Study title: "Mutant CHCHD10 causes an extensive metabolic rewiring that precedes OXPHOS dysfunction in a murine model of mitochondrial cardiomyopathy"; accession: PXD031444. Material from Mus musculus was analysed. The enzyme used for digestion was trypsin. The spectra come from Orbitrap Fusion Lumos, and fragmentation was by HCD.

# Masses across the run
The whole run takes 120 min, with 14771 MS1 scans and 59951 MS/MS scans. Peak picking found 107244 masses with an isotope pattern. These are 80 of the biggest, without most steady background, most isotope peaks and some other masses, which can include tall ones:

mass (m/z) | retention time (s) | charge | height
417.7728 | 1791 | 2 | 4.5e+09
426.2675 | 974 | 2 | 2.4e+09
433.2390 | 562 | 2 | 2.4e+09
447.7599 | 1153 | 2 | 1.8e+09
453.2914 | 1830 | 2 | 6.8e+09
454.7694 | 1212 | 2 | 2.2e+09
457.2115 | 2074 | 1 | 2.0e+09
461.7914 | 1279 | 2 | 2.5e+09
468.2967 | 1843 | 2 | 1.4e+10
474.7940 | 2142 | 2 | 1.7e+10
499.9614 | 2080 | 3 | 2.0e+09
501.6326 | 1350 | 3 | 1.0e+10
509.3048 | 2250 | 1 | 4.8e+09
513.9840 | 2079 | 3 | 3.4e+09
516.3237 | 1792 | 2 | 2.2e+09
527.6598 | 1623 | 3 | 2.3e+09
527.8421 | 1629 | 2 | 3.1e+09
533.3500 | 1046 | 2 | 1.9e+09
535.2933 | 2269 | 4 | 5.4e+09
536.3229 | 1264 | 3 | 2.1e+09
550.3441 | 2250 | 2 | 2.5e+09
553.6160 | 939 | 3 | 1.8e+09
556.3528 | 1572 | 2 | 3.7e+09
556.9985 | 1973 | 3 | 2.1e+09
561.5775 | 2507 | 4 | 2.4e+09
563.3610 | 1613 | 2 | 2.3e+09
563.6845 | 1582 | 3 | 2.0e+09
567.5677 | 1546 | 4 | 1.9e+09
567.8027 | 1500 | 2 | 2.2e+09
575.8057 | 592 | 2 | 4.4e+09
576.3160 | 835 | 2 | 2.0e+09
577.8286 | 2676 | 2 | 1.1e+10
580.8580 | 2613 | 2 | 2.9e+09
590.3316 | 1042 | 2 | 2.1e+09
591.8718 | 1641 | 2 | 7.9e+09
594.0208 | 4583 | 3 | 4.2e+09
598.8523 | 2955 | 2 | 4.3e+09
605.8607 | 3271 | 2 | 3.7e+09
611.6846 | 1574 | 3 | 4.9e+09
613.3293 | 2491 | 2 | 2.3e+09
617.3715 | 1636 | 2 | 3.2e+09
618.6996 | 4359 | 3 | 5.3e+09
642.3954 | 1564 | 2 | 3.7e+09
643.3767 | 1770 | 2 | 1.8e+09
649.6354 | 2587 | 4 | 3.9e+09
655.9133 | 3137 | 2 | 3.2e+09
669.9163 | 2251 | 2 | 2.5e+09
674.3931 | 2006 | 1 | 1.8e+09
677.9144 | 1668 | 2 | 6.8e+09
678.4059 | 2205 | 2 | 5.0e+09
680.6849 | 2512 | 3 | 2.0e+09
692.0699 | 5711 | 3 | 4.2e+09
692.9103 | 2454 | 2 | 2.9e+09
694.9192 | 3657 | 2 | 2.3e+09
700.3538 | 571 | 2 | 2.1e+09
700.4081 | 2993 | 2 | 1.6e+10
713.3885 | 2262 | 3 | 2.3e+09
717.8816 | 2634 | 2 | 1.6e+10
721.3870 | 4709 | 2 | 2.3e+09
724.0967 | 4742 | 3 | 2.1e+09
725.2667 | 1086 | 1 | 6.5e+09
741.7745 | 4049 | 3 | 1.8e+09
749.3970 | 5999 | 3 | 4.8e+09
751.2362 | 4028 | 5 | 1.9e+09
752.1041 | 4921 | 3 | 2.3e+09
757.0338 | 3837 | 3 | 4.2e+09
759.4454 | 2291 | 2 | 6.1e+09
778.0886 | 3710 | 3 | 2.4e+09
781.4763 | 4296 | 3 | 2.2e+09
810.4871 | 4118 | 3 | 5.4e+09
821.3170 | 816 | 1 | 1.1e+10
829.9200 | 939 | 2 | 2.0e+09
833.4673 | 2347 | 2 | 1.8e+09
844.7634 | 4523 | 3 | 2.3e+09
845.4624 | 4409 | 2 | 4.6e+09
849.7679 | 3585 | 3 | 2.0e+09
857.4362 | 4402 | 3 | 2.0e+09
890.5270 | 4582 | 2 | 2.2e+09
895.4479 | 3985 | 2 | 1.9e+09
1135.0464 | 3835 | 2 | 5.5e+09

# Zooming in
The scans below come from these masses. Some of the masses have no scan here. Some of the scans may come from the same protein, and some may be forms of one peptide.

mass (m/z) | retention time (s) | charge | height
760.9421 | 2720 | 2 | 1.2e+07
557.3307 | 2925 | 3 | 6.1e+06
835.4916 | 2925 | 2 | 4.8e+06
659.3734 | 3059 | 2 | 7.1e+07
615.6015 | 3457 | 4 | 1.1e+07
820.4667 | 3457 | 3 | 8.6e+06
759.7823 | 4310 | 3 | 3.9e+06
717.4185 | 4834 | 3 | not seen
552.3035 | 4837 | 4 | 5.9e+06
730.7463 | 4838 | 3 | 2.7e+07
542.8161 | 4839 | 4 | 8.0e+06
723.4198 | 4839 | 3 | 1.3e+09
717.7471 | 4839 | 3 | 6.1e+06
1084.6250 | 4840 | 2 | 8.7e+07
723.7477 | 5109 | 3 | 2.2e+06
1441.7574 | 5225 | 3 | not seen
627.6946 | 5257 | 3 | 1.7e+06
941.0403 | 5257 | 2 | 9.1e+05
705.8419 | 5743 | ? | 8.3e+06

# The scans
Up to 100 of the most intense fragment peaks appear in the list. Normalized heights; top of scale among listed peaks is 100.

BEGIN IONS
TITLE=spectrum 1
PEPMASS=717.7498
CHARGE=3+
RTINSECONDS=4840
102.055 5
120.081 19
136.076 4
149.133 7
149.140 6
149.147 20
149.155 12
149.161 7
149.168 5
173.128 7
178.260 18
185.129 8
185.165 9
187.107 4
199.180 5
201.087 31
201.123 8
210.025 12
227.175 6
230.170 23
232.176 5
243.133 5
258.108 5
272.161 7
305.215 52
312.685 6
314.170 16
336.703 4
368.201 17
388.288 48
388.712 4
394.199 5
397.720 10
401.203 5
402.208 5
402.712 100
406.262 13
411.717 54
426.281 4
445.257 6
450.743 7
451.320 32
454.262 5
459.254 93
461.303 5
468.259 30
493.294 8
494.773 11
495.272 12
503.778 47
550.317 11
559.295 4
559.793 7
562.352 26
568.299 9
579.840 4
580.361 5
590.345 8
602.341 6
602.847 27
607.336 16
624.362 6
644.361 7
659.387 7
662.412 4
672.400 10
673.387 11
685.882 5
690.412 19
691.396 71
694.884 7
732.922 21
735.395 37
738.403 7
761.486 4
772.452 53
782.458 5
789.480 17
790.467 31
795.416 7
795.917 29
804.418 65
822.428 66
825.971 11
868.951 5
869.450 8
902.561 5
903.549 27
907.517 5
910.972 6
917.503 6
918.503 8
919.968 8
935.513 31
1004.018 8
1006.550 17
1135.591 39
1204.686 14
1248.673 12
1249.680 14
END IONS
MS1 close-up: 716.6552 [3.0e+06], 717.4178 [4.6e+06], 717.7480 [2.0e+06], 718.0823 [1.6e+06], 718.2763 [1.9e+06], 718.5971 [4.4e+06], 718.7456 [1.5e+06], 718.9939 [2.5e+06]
Ion assignments: {"451.320": "y1 +K[TMTpro]", "580.361": "y2 +E", "691.396": "y3 +Q[Ammonia-loss]", "790.467": "y4 +V", "903.549": "y5 +I", "406.262": "b1 +[TMTpro]-T", "493.294": "b2 +S", "550.317": "b3 +G", "607.336": "b4 +G", "735.395": "b5 +Q", "822.428": "b6 +S", "935.513": "b7 +L", "1006.550": "b8 +A", "1135.591": "b9 +E", "1248.673": "b10 +L", "562.352": "y2-H2O", "673.387": "y3-H2O", "772.452": "y4-H2O", "804.418": "b6-H2O", "917.503": "b7-H2O", "907.517": "a7", "272.161": "internal-SLA", "314.170": "internal-LAE", "401.203": "internal-SLAE", "102.055": "Imm-E", "305.215": "intact tag", "1249.680": "b10 13C"}
Best hit: [TMTpro]-TSGGQSLAELIVQ[Ammonia-loss]EK[TMTpro] [toss-up]

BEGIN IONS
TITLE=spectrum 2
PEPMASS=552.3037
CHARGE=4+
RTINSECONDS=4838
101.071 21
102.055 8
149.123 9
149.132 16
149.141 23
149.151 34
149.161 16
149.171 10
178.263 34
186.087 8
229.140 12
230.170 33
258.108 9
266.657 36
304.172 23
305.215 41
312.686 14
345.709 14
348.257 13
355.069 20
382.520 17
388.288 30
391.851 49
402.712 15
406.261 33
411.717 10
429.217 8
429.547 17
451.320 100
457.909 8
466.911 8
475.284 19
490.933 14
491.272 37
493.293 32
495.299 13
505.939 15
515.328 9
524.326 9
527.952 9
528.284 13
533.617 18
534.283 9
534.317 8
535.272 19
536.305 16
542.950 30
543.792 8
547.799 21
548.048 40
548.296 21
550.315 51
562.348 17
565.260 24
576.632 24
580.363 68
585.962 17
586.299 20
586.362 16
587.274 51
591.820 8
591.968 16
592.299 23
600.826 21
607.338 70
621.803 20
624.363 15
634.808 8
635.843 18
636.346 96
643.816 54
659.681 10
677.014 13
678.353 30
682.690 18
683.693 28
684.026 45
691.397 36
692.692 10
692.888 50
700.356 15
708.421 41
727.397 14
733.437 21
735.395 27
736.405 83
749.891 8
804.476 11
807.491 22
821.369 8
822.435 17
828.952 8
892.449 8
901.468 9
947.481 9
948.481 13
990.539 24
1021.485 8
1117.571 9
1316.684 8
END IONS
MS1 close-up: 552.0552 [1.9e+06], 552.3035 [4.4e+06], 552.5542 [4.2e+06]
Ion assignments: {"451.320": "y1 +K[TMTpro]", "580.363": "y2 +E", "708.421": "y3 +Q", "807.491": "y4 +V", "600.826": "y7 2+ +E[Cation:Ca]LI", "636.346": "y8 2+ +A", "692.888": "y9 2+ +L", "736.405": "y10 2+ +S", "828.952": "y12 2+ +GQ", "406.261": "b1 +[TMTpro]-T", "493.293": "b2 +S", "550.315": "b3 +G", "607.338": "b4 +G", "735.395": "b5 +Q", "822.435": "b6 +S", "562.348": "y2-H2O", "691.397": "y3-NH3", "345.709": "y3-H2O 2+", "591.820": "y7-H2O 2+", "727.397": "y10-H2O 2+", "892.449": "y14-NH3 2+", "475.284": "b2-H2O", "547.799": "p-H2O 4+", "548.048": "p-NH3 4+", "101.071": "Imm-Q", "102.055": "Imm-E", "305.215": "intact tag", "548.296": "p-NH3 4+ 13C"}
Best hit: [TMTpro]-TSGGQSLAELIVQEK[TMTpro], carrying a calcium ion in place of two protons (+37.947 Da) at an undetermined site [very likely]

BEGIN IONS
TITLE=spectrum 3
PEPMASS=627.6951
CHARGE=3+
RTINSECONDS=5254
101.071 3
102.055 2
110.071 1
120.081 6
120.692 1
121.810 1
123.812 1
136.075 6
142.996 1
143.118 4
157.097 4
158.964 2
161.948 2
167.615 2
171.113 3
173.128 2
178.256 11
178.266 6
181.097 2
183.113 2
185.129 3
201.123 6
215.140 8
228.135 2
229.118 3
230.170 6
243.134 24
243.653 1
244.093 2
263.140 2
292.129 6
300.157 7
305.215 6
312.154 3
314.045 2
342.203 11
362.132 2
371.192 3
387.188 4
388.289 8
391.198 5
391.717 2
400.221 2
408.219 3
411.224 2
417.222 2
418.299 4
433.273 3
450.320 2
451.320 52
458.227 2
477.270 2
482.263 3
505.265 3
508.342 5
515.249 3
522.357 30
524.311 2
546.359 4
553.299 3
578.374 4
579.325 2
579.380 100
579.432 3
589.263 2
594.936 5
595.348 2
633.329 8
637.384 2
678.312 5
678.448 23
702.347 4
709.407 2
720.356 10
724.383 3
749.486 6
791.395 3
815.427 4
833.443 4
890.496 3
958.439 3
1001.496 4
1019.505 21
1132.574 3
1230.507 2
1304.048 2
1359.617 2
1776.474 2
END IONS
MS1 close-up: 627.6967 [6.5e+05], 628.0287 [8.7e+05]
Ion assignments: {"451.320": "y1 +K[TMTpro]", "522.357": "y2 +A", "579.380": "y3 +G", "678.448": "y4 +V", "749.486": "y5 +A", "243.134": "b2 +LE", "342.203": "b3 +V", "505.265": "b4 +Y", "633.329": "b5 +Q", "720.356": "b6 +S", "833.443": "b7 +I", "1019.505": "b9 +AD", "702.347": "b6-H2O", "815.427": "b7-H2O", "1001.496": "b9-H2O", "215.140": "a2", "477.270": "a4", "143.118": "internal-AV-CO", "157.097": "internal-VG", "171.113": "internal-AV", "173.128": "internal-SI-CO", "183.113": "internal-SI-H2O", "185.129": "internal-IA", "201.123": "internal-SI", "228.135": "internal-AVG", "229.118": "internal-EV", "263.140": "internal-VY", "292.129": "internal-YQ", "300.157": "internal-IAD", "371.192": "internal-ADLA", "387.188": "internal-SIAD", "391.198": "internal-VYQ", "400.221": "internal-QSIA", "101.071": "Imm-Q", "102.055": "Imm-E", "136.075": "Imm-Y", "305.215": "intact tag"}
Best hit: LEVYQSIADLAVGAK[TMTpro] [near certain]

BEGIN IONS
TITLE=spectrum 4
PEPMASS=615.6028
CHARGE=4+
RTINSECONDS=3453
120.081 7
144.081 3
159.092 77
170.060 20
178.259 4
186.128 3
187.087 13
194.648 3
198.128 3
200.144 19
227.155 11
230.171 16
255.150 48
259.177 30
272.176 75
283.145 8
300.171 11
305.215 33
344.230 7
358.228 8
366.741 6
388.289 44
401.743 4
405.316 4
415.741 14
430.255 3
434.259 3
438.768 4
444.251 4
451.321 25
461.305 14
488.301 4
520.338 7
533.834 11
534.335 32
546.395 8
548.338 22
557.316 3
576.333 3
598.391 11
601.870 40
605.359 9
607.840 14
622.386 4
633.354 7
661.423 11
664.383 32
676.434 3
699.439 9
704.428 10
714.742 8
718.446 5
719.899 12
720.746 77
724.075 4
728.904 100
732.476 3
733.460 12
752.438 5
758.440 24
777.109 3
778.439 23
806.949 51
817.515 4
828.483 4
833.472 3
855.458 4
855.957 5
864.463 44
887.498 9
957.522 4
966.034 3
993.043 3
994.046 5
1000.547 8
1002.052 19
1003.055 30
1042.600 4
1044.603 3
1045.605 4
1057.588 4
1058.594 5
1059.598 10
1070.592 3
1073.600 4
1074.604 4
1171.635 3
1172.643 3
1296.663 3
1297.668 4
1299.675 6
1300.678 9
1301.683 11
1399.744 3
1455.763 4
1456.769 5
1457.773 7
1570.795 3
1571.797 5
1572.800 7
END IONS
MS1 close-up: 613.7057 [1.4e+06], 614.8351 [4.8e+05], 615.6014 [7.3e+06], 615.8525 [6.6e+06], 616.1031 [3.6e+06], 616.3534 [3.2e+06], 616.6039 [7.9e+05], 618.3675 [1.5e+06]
Ion assignments: {"451.321": "y1 +K[TMTpro]", "598.391": "y2 +F", "699.439": "y3 +T", "828.483": "y4 +E", "957.522": "y5 +E", "557.316": "y6 2+ +R", "607.840": "y7 2+ +T", "664.383": "y8 2+ +L", "728.904": "y9 2+ +E", "778.439": "y10 2+ +V", "806.949": "y11 2+ +G", "864.463": "y12 2+ +D", "720.746": "y13 3+ +K[TMTpro]", "758.440": "y14 3+ +L", "300.171": "b2 +WL", "732.476": "b3 +K[TMTpro]", "366.741": "b3 2+", "719.899": "y9-H2O 2+", "855.458": "y12-H2O 2+", "855.957": "y12-NH3 2+", "358.228": "b3-NH3 2+", "415.741": "b4-NH3 2+", "887.498": "b5-NH3", "444.251": "b5-NH3 2+", "272.176": "a2", "546.395": "internal-LK[TMTpro]", "548.338": "internal-K[TMTpro]D", "605.359": "internal-K[TMTpro]DG", "661.423": "internal-LK[TMTpro]D", "704.428": "internal-K[TMTpro]DGV", "718.446": "internal-LK[TMTpro]DG", "120.081": "Imm-F", "159.092": "Imm-W", "305.215": "intact tag"}
Best hit: WLK[TMTpro]DGVELTREETFK[TMTpro] [near certain]

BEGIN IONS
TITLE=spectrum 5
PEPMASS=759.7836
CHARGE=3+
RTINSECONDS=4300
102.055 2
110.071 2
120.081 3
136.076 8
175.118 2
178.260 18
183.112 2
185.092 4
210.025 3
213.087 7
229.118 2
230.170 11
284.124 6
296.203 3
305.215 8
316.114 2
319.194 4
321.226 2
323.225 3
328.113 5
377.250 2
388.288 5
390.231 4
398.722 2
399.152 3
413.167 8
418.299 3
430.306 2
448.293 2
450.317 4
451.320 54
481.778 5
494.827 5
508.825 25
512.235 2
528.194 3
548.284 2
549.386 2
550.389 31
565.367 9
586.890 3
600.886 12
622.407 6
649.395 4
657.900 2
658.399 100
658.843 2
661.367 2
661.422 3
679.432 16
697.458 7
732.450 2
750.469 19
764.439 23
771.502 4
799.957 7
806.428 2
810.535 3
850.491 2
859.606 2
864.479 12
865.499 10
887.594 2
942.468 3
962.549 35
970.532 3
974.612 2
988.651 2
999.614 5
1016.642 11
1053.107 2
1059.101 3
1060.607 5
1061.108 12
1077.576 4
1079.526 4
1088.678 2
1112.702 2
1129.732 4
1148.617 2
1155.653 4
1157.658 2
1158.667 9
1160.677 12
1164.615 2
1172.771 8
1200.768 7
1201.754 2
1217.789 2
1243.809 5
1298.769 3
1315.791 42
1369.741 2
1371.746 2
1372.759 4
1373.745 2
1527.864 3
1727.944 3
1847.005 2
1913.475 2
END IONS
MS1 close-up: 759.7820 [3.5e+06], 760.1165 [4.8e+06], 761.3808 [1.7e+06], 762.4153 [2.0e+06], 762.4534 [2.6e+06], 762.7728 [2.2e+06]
Ion assignments: {"451.320": "y1 +K[TMTpro]", "550.389": "y2 +V", "679.432": "y3 +E", "750.469": "y4 +A", "865.499": "y5 +D", "962.549": "y6 +P", "481.778": "y6 2+", "1077.576": "y7 +D", "1148.617": "y8 +A", "418.299": "b1 +[TMTpro]-I", "887.594": "b5", "1016.642": "b6 +E", "508.825": "b6 2+", "1129.732": "b7 +L", "565.367": "b7 2+", "1200.768": "b8 +A", "600.886": "b8 2+", "1315.791": "b9 +D", "658.399": "b9 2+", "1527.864": "b11 +PD", "764.439": "b11 2+", "799.957": "b12 2+ +A", "1727.944": "b13 +E", "864.479": "b13 2+", "661.422": "y3-H2O", "771.502": "b4-NH3", "999.614": "b6-NH3", "1112.702": "b7-NH3", "1298.769": "b9-NH3", "649.395": "b9-H2O 2+", "859.606": "a5", "988.651": "a6", "1172.771": "a8", "185.092": "internal-DP-CO", "213.087": "internal-DP", "229.118": "internal-VE", "284.124": "internal-ADP", "316.114": "internal-DAE", "328.113": "internal-DPD", "399.152": "internal-ADPD", "413.167": "internal-PDAE", "512.235": "internal-PDAEV", "102.055": "Imm-E", "305.215": "intact tag"}
Best hit: [TMTpro]-IRLTVELADPDAEVK[TMTpro] [near certain]

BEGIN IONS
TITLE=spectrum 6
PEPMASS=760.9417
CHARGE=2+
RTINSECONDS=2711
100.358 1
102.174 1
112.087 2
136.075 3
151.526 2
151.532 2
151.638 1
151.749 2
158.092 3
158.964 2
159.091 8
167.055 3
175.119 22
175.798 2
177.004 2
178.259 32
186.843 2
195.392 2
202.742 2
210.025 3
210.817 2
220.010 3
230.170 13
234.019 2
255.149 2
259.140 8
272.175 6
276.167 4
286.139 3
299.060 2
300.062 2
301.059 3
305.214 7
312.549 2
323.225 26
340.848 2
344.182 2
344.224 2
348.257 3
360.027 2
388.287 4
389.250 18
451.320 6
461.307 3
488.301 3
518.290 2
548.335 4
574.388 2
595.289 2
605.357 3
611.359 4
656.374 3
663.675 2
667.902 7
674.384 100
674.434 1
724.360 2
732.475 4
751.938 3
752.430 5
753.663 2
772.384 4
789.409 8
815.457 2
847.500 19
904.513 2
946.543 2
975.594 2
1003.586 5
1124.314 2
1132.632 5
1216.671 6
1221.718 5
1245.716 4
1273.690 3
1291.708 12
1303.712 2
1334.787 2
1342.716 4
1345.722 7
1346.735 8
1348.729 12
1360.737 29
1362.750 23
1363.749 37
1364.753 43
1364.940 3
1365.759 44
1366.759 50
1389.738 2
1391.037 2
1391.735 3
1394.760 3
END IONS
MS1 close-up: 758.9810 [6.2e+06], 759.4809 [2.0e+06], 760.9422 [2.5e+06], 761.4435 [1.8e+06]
Ion assignments: {"175.119": "y1 +R", "276.167": "y2 +T", "389.250": "y3 +L", "518.290": "y4 +E", "674.384": "y6 +GV", "789.409": "y7 +D", "1221.718": "y8 +K[TMTpro]", "611.359": "y8 2+", "1334.787": "y9 +L", "667.902": "y9 2+", "732.475": "b3 +WLK[TMTpro]", "847.500": "b4 +D", "904.513": "b5 +G", "1003.586": "b6 +V", "1132.632": "b7 +E", "1245.716": "b8 +L", "158.092": "y1-NH3", "259.140": "y2-NH3", "656.374": "y6-H2O", "772.384": "y7-NH3", "272.175": "a2", "975.594": "a6", "751.938": "p-H2O 2+", "752.430": "p-NH3 2+", "286.139": "internal-GVE", "344.182": "internal-ELT", "605.357": "internal-K[TMTpro]DG", "112.087": "Imm-R-NH3", "159.091": "Imm-W", "305.214": "intact tag"}
Best hit: WLK[TMTpro]DGVELTR [near certain]

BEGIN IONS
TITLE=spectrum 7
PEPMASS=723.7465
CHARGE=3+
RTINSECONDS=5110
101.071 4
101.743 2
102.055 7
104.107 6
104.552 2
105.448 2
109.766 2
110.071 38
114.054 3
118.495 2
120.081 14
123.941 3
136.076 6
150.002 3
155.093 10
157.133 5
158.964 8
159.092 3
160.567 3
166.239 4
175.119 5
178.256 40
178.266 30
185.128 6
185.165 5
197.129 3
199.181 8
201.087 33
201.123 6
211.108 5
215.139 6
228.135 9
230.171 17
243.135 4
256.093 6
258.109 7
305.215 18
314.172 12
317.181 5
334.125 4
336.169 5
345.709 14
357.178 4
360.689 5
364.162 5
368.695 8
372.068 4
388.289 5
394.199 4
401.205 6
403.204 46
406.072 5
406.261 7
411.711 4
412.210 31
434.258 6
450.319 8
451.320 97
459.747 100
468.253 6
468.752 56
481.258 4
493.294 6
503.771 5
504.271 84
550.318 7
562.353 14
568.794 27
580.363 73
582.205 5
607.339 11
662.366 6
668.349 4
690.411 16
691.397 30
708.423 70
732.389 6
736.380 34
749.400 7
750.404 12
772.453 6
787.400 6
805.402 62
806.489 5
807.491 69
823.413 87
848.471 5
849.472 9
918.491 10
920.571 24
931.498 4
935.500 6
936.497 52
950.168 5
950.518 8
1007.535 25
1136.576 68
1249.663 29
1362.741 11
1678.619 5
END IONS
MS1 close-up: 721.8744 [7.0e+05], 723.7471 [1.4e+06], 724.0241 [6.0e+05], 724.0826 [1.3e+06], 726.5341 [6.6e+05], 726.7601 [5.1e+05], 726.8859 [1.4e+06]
Relative to scan 2, the neutral mass is about 36.97 Da lighter. Recurring here: scan 2's b1, b2, b3, b4, y1, y2, y3 and y4.
Ion assignments: {"451.320": "y1 +K[TMTpro]", "580.363": "y2 +E", "708.423": "y3 +Q", "807.491": "y4 +V", "920.571": "y5 +I", "406.261": "b1 +[TMTpro]-T", "493.294": "b2 +S", "550.318": "b3 +G", "607.339": "b4 +G", "736.380": "b5 +Q[Deamidated]", "823.413": "b6 +S", "936.497": "b7 +L", "1007.535": "b8 +A", "1136.576": "b9 +E", "1249.663": "b10 +L", "1362.741": "b11 +I", "562.353": "y2-H2O", "690.411": "y3-H2O", "691.397": "y3-NH3", "345.709": "y3-H2O 2+", "805.402": "b6-H2O", "918.491": "b7-H2O", "157.133": "internal-LA-CO", "185.128": "internal-LA", "201.087": "internal-AE", "201.123": "internal-SL", "215.139": "internal-EL-CO", "228.135": "internal-VQ", "243.135": "internal-EL", "258.109": "internal-QE", "314.172": "internal-LAE", "357.178": "internal-VQE", "401.205": "internal-Q[Deamidated]SLA", "101.071": "Imm-Q", "102.055": "Imm-E", "305.215": "intact tag"}
Best hit: [TMTpro]-TSGGQ[Deamidated]SLAELIVQEK[TMTpro] [near certain]

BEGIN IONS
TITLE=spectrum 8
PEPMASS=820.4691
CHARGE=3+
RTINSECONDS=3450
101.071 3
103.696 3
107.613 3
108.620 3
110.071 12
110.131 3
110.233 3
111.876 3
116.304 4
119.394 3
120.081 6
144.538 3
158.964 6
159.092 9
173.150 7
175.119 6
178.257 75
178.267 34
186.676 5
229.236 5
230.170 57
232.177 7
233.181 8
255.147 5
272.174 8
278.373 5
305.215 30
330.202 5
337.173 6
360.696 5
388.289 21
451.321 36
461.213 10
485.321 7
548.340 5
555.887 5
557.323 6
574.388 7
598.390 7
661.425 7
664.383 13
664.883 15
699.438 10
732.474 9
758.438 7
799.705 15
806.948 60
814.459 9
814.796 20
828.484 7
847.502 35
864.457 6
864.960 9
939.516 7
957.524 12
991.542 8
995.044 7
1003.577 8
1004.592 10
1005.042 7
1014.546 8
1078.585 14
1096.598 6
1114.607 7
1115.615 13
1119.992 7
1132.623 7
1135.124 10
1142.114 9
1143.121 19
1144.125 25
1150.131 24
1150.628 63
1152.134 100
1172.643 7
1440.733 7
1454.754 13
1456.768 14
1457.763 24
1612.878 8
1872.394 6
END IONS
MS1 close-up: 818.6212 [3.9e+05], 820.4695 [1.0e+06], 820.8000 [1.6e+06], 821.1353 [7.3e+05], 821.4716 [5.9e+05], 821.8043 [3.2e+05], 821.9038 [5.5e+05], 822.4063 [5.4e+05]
Same neutral mass as scan 4, in a different charge state and at about the same time. Recurring here: that scan's y3, y4, y5, y6 2+, y8 2+, y11 2+, y12 2+ and y14 3+.
Ion assignments: {"451.321": "y1 +K[TMTpro]", "598.390": "y2 +F", "699.438": "y3 +T", "828.484": "y4 +E", "957.524": "y5 +E", "557.323": "y6 2+ +R", "664.383": "y8 2+ +LT", "1612.878": "y11 +GVE", "806.948": "y11 2+", "864.457": "y12 2+ +D", "758.438": "y14 3+ +LK[TMTpro]", "732.474": "b3 +WLK[TMTpro]", "847.502": "b4 +D", "1132.623": "b7 +GVE", "1005.042": "b14 2+", "939.516": "y5-H2O", "1096.598": "y6-NH3", "1115.615": "b7-NH3", "664.883": "b9-H2O 2+", "272.174": "a2", "814.459": "p-H2O 3+", "814.796": "p-NH3 3+", "661.425": "internal-LK[TMTpro]D", "120.081": "Imm-F", "159.092": "Imm-W", "305.215": "intact tag", "864.960": "y12 2+ 13C"}
Best hit: WLK[TMTpro]DGVELTREETFK[TMTpro] [near certain]

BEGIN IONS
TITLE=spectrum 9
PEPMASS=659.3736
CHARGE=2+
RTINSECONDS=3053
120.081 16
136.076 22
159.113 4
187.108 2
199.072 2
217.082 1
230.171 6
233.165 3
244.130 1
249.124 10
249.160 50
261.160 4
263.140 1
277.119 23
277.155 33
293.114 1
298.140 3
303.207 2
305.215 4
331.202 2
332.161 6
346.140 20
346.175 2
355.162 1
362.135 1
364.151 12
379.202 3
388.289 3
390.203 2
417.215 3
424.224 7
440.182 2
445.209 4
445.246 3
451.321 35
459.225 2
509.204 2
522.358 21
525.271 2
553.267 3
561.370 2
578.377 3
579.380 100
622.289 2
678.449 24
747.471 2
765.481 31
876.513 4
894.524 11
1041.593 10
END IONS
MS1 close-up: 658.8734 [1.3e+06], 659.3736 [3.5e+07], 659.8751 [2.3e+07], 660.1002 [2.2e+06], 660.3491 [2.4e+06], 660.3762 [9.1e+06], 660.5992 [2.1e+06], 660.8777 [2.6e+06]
Ion assignments: {"451.321": "y1 +K[TMTpro]", "522.358": "y2 +A", "579.380": "y3 +G", "678.449": "y4 +V", "765.481": "y5 +S", "894.524": "y6 +E", "1041.593": "y7 +F", "277.155": "b2 +YI", "424.224": "b3 +F", "553.267": "b4 +E", "561.370": "y3-H2O", "747.471": "y5-H2O", "876.513": "y6-H2O", "622.289": "b5-H2O", "249.160": "a2", "525.271": "a4", "159.113": "internal-SV-CO", "187.108": "internal-SV", "199.072": "internal-ES-H2O", "217.082": "internal-ES", "233.165": "internal-IF-CO", "244.130": "internal-SVG", "249.124": "internal-FE-CO", "261.160": "internal-IF", "277.119": "internal-FE", "346.140": "internal-FES-H2O", "364.151": "internal-FES", "390.203": "internal-IFE", "120.081": "Imm-F", "136.076": "Imm-Y", "305.215": "intact tag"}
Best hit: YIFESVGAK[TMTpro] [near certain]

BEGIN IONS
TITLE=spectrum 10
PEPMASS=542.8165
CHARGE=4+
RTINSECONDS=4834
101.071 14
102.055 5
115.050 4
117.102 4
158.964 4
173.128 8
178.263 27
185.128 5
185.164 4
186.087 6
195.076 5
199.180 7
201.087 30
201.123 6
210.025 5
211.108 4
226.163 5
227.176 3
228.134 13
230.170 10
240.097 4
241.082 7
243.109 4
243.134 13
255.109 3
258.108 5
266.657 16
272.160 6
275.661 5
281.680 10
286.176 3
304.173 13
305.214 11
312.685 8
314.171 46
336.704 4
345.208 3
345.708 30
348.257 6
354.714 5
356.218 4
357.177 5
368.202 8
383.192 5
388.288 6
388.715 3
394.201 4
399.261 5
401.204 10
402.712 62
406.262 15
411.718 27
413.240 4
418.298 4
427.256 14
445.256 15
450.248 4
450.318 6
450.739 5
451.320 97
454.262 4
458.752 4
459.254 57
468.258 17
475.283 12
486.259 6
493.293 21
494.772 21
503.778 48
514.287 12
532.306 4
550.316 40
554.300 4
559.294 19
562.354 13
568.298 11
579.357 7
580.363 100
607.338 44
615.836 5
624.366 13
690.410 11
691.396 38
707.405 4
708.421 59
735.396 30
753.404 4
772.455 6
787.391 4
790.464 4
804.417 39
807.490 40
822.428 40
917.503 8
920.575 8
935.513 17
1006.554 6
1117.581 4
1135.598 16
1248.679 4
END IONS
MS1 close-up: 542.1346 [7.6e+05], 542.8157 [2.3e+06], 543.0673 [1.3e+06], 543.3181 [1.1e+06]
Against scan 7, the neutral mass is about 0.98 Da lighter. The peaks in common include that scan's b2, b3, b4, y1, y2, y3, y4 and y5. Shifted by that mass: that scan's b5 to 735.396, b6 to 822.428, b7 to 935.513, b8 to 1006.554, b9 to 1135.598.
Ion assignments: {"451.320": "y1 +K[TMTpro]", "226.163": "y1 2+", "580.363": "y2 +E", "708.421": "y3 +Q", "354.714": "y3 2+", "807.490": "y4 +V", "920.575": "y5 +I", "406.262": "b1 +[TMTpro]-T", "493.293": "b2 +S", "550.316": "b3 +G", "607.338": "b4 +G", "735.396": "b5 +Q", "822.428": "b6 +S", "935.513": "b7 +L", "1006.554": "b8 +A", "1135.598": "b9 +E", "1248.679": "b10 +L", "562.354": "y2-H2O", "281.680": "y2-H2O 2+", "690.410": "y3-H2O", "691.396": "y3-NH3", "345.708": "y3-H2O 2+", "790.464": "y4-NH3", "772.455": "y11-H2O 2+", "475.283": "b2-H2O", "532.306": "b3-H2O", "804.417": "b6-H2O", "917.503": "b7-H2O", "1117.581": "b9-H2O", "707.405": "a5", "115.050": "internal-GG", "173.128": "internal-SL-CO", "185.128": "internal-LA", "186.087": "internal-GQ", "199.180": "internal-LI-CO", "201.087": "internal-AE", "201.123": "internal-SL", "227.176": "internal-LI", "228.134": "internal-VQ", "240.097": "internal-QE-H2O", "243.109": "internal-GGQ", "243.134": "internal-EL", "258.108": "internal-QE", "272.160": "internal-SLA", "314.171": "internal-LAE", "356.218": "internal-ELI", "357.177": "internal-VQE", "401.204": "internal-SLAE", "427.256": "internal-LAEL", "101.071": "Imm-Q", "102.055": "Imm-E", "305.214": "intact tag"}
Best hit: [TMTpro]-TSGGQSLAELIVQEK[TMTpro] [near certain]

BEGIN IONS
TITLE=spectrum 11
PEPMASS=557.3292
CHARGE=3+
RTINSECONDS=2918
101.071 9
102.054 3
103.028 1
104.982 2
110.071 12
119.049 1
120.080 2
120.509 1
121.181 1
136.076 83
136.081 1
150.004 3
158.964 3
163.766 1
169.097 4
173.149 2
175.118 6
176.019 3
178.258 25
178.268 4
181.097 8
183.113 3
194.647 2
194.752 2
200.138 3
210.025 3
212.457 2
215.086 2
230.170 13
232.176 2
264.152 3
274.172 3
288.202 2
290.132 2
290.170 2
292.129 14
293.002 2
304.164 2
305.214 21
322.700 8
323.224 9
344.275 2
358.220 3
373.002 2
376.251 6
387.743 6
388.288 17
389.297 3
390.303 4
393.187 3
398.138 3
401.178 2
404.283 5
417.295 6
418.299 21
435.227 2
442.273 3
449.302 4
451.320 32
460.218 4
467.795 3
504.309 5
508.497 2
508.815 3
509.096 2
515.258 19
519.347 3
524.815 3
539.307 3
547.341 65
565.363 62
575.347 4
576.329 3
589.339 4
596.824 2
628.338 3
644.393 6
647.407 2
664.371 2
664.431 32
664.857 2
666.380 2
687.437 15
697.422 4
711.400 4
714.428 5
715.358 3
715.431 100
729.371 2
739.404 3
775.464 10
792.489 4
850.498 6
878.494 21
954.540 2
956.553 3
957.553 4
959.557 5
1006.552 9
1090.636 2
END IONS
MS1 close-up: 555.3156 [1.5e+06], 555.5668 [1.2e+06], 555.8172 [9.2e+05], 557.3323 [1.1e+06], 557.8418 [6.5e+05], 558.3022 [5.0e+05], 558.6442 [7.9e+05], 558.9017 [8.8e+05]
Ion assignments: {"451.320": "y1 +K[TMTpro]", "565.363": "y2 +N", "664.431": "y3 +V", "792.489": "y4 +Q", "418.299": "b1 +[TMTpro]-L", "547.341": "b2 +E", "644.393": "b3 +P", "715.431": "b4 +A", "878.494": "b5 +Y", "1006.552": "b6 +Q", "647.407": "y3-NH3", "775.464": "y4-NH3", "697.422": "b4-H2O", "390.303": "a1", "519.347": "a2", "687.437": "a4", "850.498": "a5", "169.097": "internal-PA", "292.129": "internal-YQ", "460.218": "internal-PAYQ", "101.071": "Imm-Q", "102.054": "Imm-E", "136.076": "Imm-Y", "305.214": "intact tag"}
Best hit: [TMTpro]-LEPAYQVNK[TMTpro] [near certain]

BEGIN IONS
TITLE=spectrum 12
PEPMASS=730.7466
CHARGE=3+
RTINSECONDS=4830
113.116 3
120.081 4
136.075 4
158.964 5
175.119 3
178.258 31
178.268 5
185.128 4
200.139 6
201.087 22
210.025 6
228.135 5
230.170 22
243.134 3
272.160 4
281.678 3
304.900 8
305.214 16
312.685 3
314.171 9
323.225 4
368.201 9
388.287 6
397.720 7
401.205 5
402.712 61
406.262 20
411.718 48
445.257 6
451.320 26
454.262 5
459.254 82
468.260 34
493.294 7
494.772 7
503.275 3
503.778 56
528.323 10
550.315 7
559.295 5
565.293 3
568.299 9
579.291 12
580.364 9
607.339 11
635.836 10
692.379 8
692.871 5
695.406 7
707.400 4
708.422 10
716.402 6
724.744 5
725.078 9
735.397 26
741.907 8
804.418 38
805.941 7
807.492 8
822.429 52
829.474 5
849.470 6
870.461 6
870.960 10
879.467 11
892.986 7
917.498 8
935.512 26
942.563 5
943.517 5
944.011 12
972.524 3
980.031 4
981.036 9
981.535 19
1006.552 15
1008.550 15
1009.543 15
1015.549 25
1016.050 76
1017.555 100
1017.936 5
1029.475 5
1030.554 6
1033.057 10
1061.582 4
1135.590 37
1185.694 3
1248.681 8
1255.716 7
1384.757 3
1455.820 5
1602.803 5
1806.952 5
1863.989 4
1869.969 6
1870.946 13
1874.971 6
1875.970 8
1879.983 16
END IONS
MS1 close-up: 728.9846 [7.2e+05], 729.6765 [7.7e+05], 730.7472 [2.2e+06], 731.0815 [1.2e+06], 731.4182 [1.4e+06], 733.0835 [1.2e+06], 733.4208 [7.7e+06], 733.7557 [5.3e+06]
Ion assignments: none
Best hit: not identified

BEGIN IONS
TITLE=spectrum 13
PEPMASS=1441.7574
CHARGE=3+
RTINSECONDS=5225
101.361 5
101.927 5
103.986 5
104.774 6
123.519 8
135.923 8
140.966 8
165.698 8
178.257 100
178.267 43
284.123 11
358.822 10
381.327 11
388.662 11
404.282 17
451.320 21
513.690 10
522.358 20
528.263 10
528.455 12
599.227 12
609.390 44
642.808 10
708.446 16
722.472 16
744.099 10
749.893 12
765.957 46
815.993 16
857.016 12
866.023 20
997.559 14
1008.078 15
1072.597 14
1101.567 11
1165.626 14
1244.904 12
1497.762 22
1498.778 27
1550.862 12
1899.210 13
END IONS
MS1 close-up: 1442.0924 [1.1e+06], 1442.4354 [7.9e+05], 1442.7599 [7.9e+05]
Ion assignments: {"451.320": "y1 +K[TMTpro]", "522.358": "y2 +A", "609.390": "y3 +S", "722.472": "y4 +L", "1497.762": "y11", "404.282": "b1 +[TMTpro]-V", "708.446": "b7 2+", "765.957": "b8 2+ +D", "866.023": "b10 2+ +VT", "857.016": "b10-H2O 2+", "284.123": "internal-PAD", "599.227": "internal-PADEAD"}
Best hit: [TMTpro]-VHK[TMTpro]LTIDDVTPADEADYSFVPEGFAC[Carbamidomethyl]NLSAK[TMTpro] at M+1 [very likely]

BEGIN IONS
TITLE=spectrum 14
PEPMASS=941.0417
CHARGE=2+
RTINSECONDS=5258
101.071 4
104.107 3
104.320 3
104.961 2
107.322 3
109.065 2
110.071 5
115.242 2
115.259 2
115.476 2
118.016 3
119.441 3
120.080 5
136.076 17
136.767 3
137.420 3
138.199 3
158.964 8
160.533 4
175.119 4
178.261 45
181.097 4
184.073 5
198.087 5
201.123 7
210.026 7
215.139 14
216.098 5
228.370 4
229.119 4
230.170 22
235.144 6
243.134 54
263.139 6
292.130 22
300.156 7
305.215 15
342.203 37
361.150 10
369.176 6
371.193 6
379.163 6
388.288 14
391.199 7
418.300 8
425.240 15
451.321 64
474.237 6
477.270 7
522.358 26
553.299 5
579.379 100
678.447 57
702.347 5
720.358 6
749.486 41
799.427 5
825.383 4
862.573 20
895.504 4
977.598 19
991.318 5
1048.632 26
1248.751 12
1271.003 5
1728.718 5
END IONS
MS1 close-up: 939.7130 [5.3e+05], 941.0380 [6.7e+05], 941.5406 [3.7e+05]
The same neutral mass as scan 3, in a different charge state and at about the same time. Recurring here: that scan's b2, b3, b6, y1, y2, y3, y4 and y5.
Ion assignments: {"451.321": "y1 +K[TMTpro]", "522.358": "y2 +A", "579.379": "y3 +G", "678.447": "y4 +V", "749.486": "y5 +A", "862.573": "y6 +L", "977.598": "y7 +D", "1048.632": "y8 +A", "1248.751": "y10 +SI", "243.134": "b2 +LE", "342.203": "b3 +V", "720.358": "b6 +YQS", "702.347": "b6-H2O", "215.139": "a2", "198.087": "internal-QS-H2O", "201.123": "internal-SI", "216.098": "internal-QS", "229.119": "internal-EV", "235.144": "internal-VY-CO", "263.139": "internal-VY", "292.130": "internal-YQ", "300.156": "internal-IAD", "361.150": "internal-YQS-H2O", "371.193": "internal-ADLA", "379.163": "internal-YQS", "391.199": "internal-VYQ", "101.071": "Imm-Q", "136.076": "Imm-Y", "305.215": "intact tag"}
Best hit: LEVYQSIADLAVGAK[TMTpro] [near certain]

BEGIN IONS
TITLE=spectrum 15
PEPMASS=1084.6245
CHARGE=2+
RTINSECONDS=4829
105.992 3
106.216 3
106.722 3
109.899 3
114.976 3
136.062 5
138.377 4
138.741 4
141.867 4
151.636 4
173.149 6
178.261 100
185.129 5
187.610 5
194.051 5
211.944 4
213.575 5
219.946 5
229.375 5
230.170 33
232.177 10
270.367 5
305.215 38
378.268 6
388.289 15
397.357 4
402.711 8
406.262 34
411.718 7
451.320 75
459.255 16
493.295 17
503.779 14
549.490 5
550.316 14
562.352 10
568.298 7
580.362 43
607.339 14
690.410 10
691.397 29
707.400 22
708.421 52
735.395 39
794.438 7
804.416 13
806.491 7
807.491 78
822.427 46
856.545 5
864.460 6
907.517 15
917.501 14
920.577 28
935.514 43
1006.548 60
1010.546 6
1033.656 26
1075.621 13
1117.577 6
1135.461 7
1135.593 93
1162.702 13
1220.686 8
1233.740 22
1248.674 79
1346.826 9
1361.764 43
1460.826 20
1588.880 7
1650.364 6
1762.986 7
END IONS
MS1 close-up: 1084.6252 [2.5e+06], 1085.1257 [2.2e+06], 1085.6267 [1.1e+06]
Same neutral mass as scan 10, at another charge and at about the same time. The peaks in common include scan 10's b8, b9, b10, y1, y2, y3, y4 and y5.
Ion assignments: {"451.320": "y1 +K[TMTpro]", "580.362": "y2 +E", "708.421": "y3 +Q", "807.491": "y4 +V", "920.577": "y5 +I", "1033.656": "y6 +L", "1162.702": "y7 +E", "1233.740": "y8 +A", "1346.826": "y9 +L", "1762.986": "y14", "406.262": "b1 +[TMTpro]-T", "493.295": "b2 +S", "550.316": "b3 +G", "607.339": "b4 +G", "735.395": "b5 +Q", "822.427": "b6 +S", "935.514": "b7 +L", "1006.548": "b8 +A", "1135.593": "b9 +E", "1248.674": "b10 +L", "1361.764": "b11 +I", "1460.826": "b12 +V", "1588.880": "b13 +Q", "562.352": "y2-H2O", "690.410": "y3-H2O", "691.397": "y3-NH3", "804.416": "b6-H2O", "917.501": "b7-H2O", "1117.577": "b9-H2O", "378.268": "a1", "707.400": "a5", "794.438": "a6", "907.517": "a7", "1220.686": "a10", "1075.621": "p-H2O 2+", "185.129": "internal-LA", "305.215": "intact tag"}
Best hit: [TMTpro]-TSGGQSLAELIVQEK[TMTpro] [near certain]

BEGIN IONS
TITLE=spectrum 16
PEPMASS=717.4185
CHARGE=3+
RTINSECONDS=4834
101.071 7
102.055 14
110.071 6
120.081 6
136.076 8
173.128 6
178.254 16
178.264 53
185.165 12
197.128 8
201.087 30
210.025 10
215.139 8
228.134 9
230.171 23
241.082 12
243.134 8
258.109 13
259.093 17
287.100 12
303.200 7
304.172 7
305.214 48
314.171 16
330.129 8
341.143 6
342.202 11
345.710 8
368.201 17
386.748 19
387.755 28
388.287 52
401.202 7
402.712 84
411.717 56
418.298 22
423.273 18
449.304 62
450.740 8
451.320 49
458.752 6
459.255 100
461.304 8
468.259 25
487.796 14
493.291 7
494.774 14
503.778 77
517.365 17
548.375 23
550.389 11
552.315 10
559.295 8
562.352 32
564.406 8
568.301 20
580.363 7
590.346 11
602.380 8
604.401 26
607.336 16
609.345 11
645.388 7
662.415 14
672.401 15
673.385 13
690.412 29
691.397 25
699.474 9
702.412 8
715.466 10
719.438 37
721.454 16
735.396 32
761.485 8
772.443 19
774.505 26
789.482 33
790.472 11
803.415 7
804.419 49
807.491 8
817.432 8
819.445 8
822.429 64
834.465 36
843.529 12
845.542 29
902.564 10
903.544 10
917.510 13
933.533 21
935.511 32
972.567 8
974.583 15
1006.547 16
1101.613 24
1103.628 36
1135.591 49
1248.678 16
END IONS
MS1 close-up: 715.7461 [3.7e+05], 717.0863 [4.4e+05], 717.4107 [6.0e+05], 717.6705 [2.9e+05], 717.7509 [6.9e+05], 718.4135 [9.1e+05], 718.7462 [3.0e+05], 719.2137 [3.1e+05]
Ion assignments: none
Best hit: none found

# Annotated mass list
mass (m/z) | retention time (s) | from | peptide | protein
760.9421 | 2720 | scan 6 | WLK[TMTpro]DGVELTR | Mybpc3
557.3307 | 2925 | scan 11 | [TMTpro]-LEPAYQVNK[TMTpro] | Mybpc3
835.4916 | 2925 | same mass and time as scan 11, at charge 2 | [TMTpro]-LEPAYQVNK[TMTpro] | Mybpc3
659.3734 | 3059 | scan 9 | YIFESVGAK[TMTpro] | Mybpc3
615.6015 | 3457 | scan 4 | WLK[TMTpro]DGVELTREETFK[TMTpro] | Mybpc3
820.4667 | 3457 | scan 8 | WLK[TMTpro]DGVELTREETFK[TMTpro] | Mybpc3
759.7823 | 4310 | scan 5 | [TMTpro]-IRLTVELADPDAEVK[TMTpro] | Mybpc3
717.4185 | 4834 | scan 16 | unknown | -
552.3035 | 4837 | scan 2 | [TMTpro]-TSGGQSLAELIVQEK[TMTpro], carrying a calcium ion in place of two protons (+37.947 Da) at an undetermined site | Mybpc3
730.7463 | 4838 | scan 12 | unknown | -
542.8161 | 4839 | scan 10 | [TMTpro]-TSGGQSLAELIVQEK[TMTpro] | Mybpc3
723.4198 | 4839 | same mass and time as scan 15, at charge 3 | [TMTpro]-TSGGQSLAELIVQEK[TMTpro] | Mybpc3
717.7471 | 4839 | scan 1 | [TMTpro]-TSGGQSLAELIVQ[Ammonia-loss]EK[TMTpro] (only a guess) | Mybpc3, if the peptide is right
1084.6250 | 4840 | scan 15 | [TMTpro]-TSGGQSLAELIVQEK[TMTpro] | Mybpc3
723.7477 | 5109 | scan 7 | [TMTpro]-TSGGQ[Deamidated]SLAELIVQEK[TMTpro] | Mybpc3
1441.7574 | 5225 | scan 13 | [TMTpro]-VHK[TMTpro]LTIDDVTPADEADYSFVPEGFAC[Carbamidomethyl]NLSAK[TMTpro] at M+1 | Mybpc3
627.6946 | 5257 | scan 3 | LEVYQSIADLAVGAK[TMTpro] | Mybpc3
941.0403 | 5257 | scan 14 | LEVYQSIADLAVGAK[TMTpro] | Mybpc3
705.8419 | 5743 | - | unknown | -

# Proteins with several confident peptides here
- Scans 2, 3, 4, 5, 6, 7, 8, 9, 10, 11, 13, 14 and 15: 8 peptides of Myosin-binding protein C, cardiac-type (Mybpc3, O70468). These scans cover residues 365-373, 377-391, 406-414, 482-496, 525-539, 541-555 and 594-624 of its 1270 residues. Scan 1 may belong here too.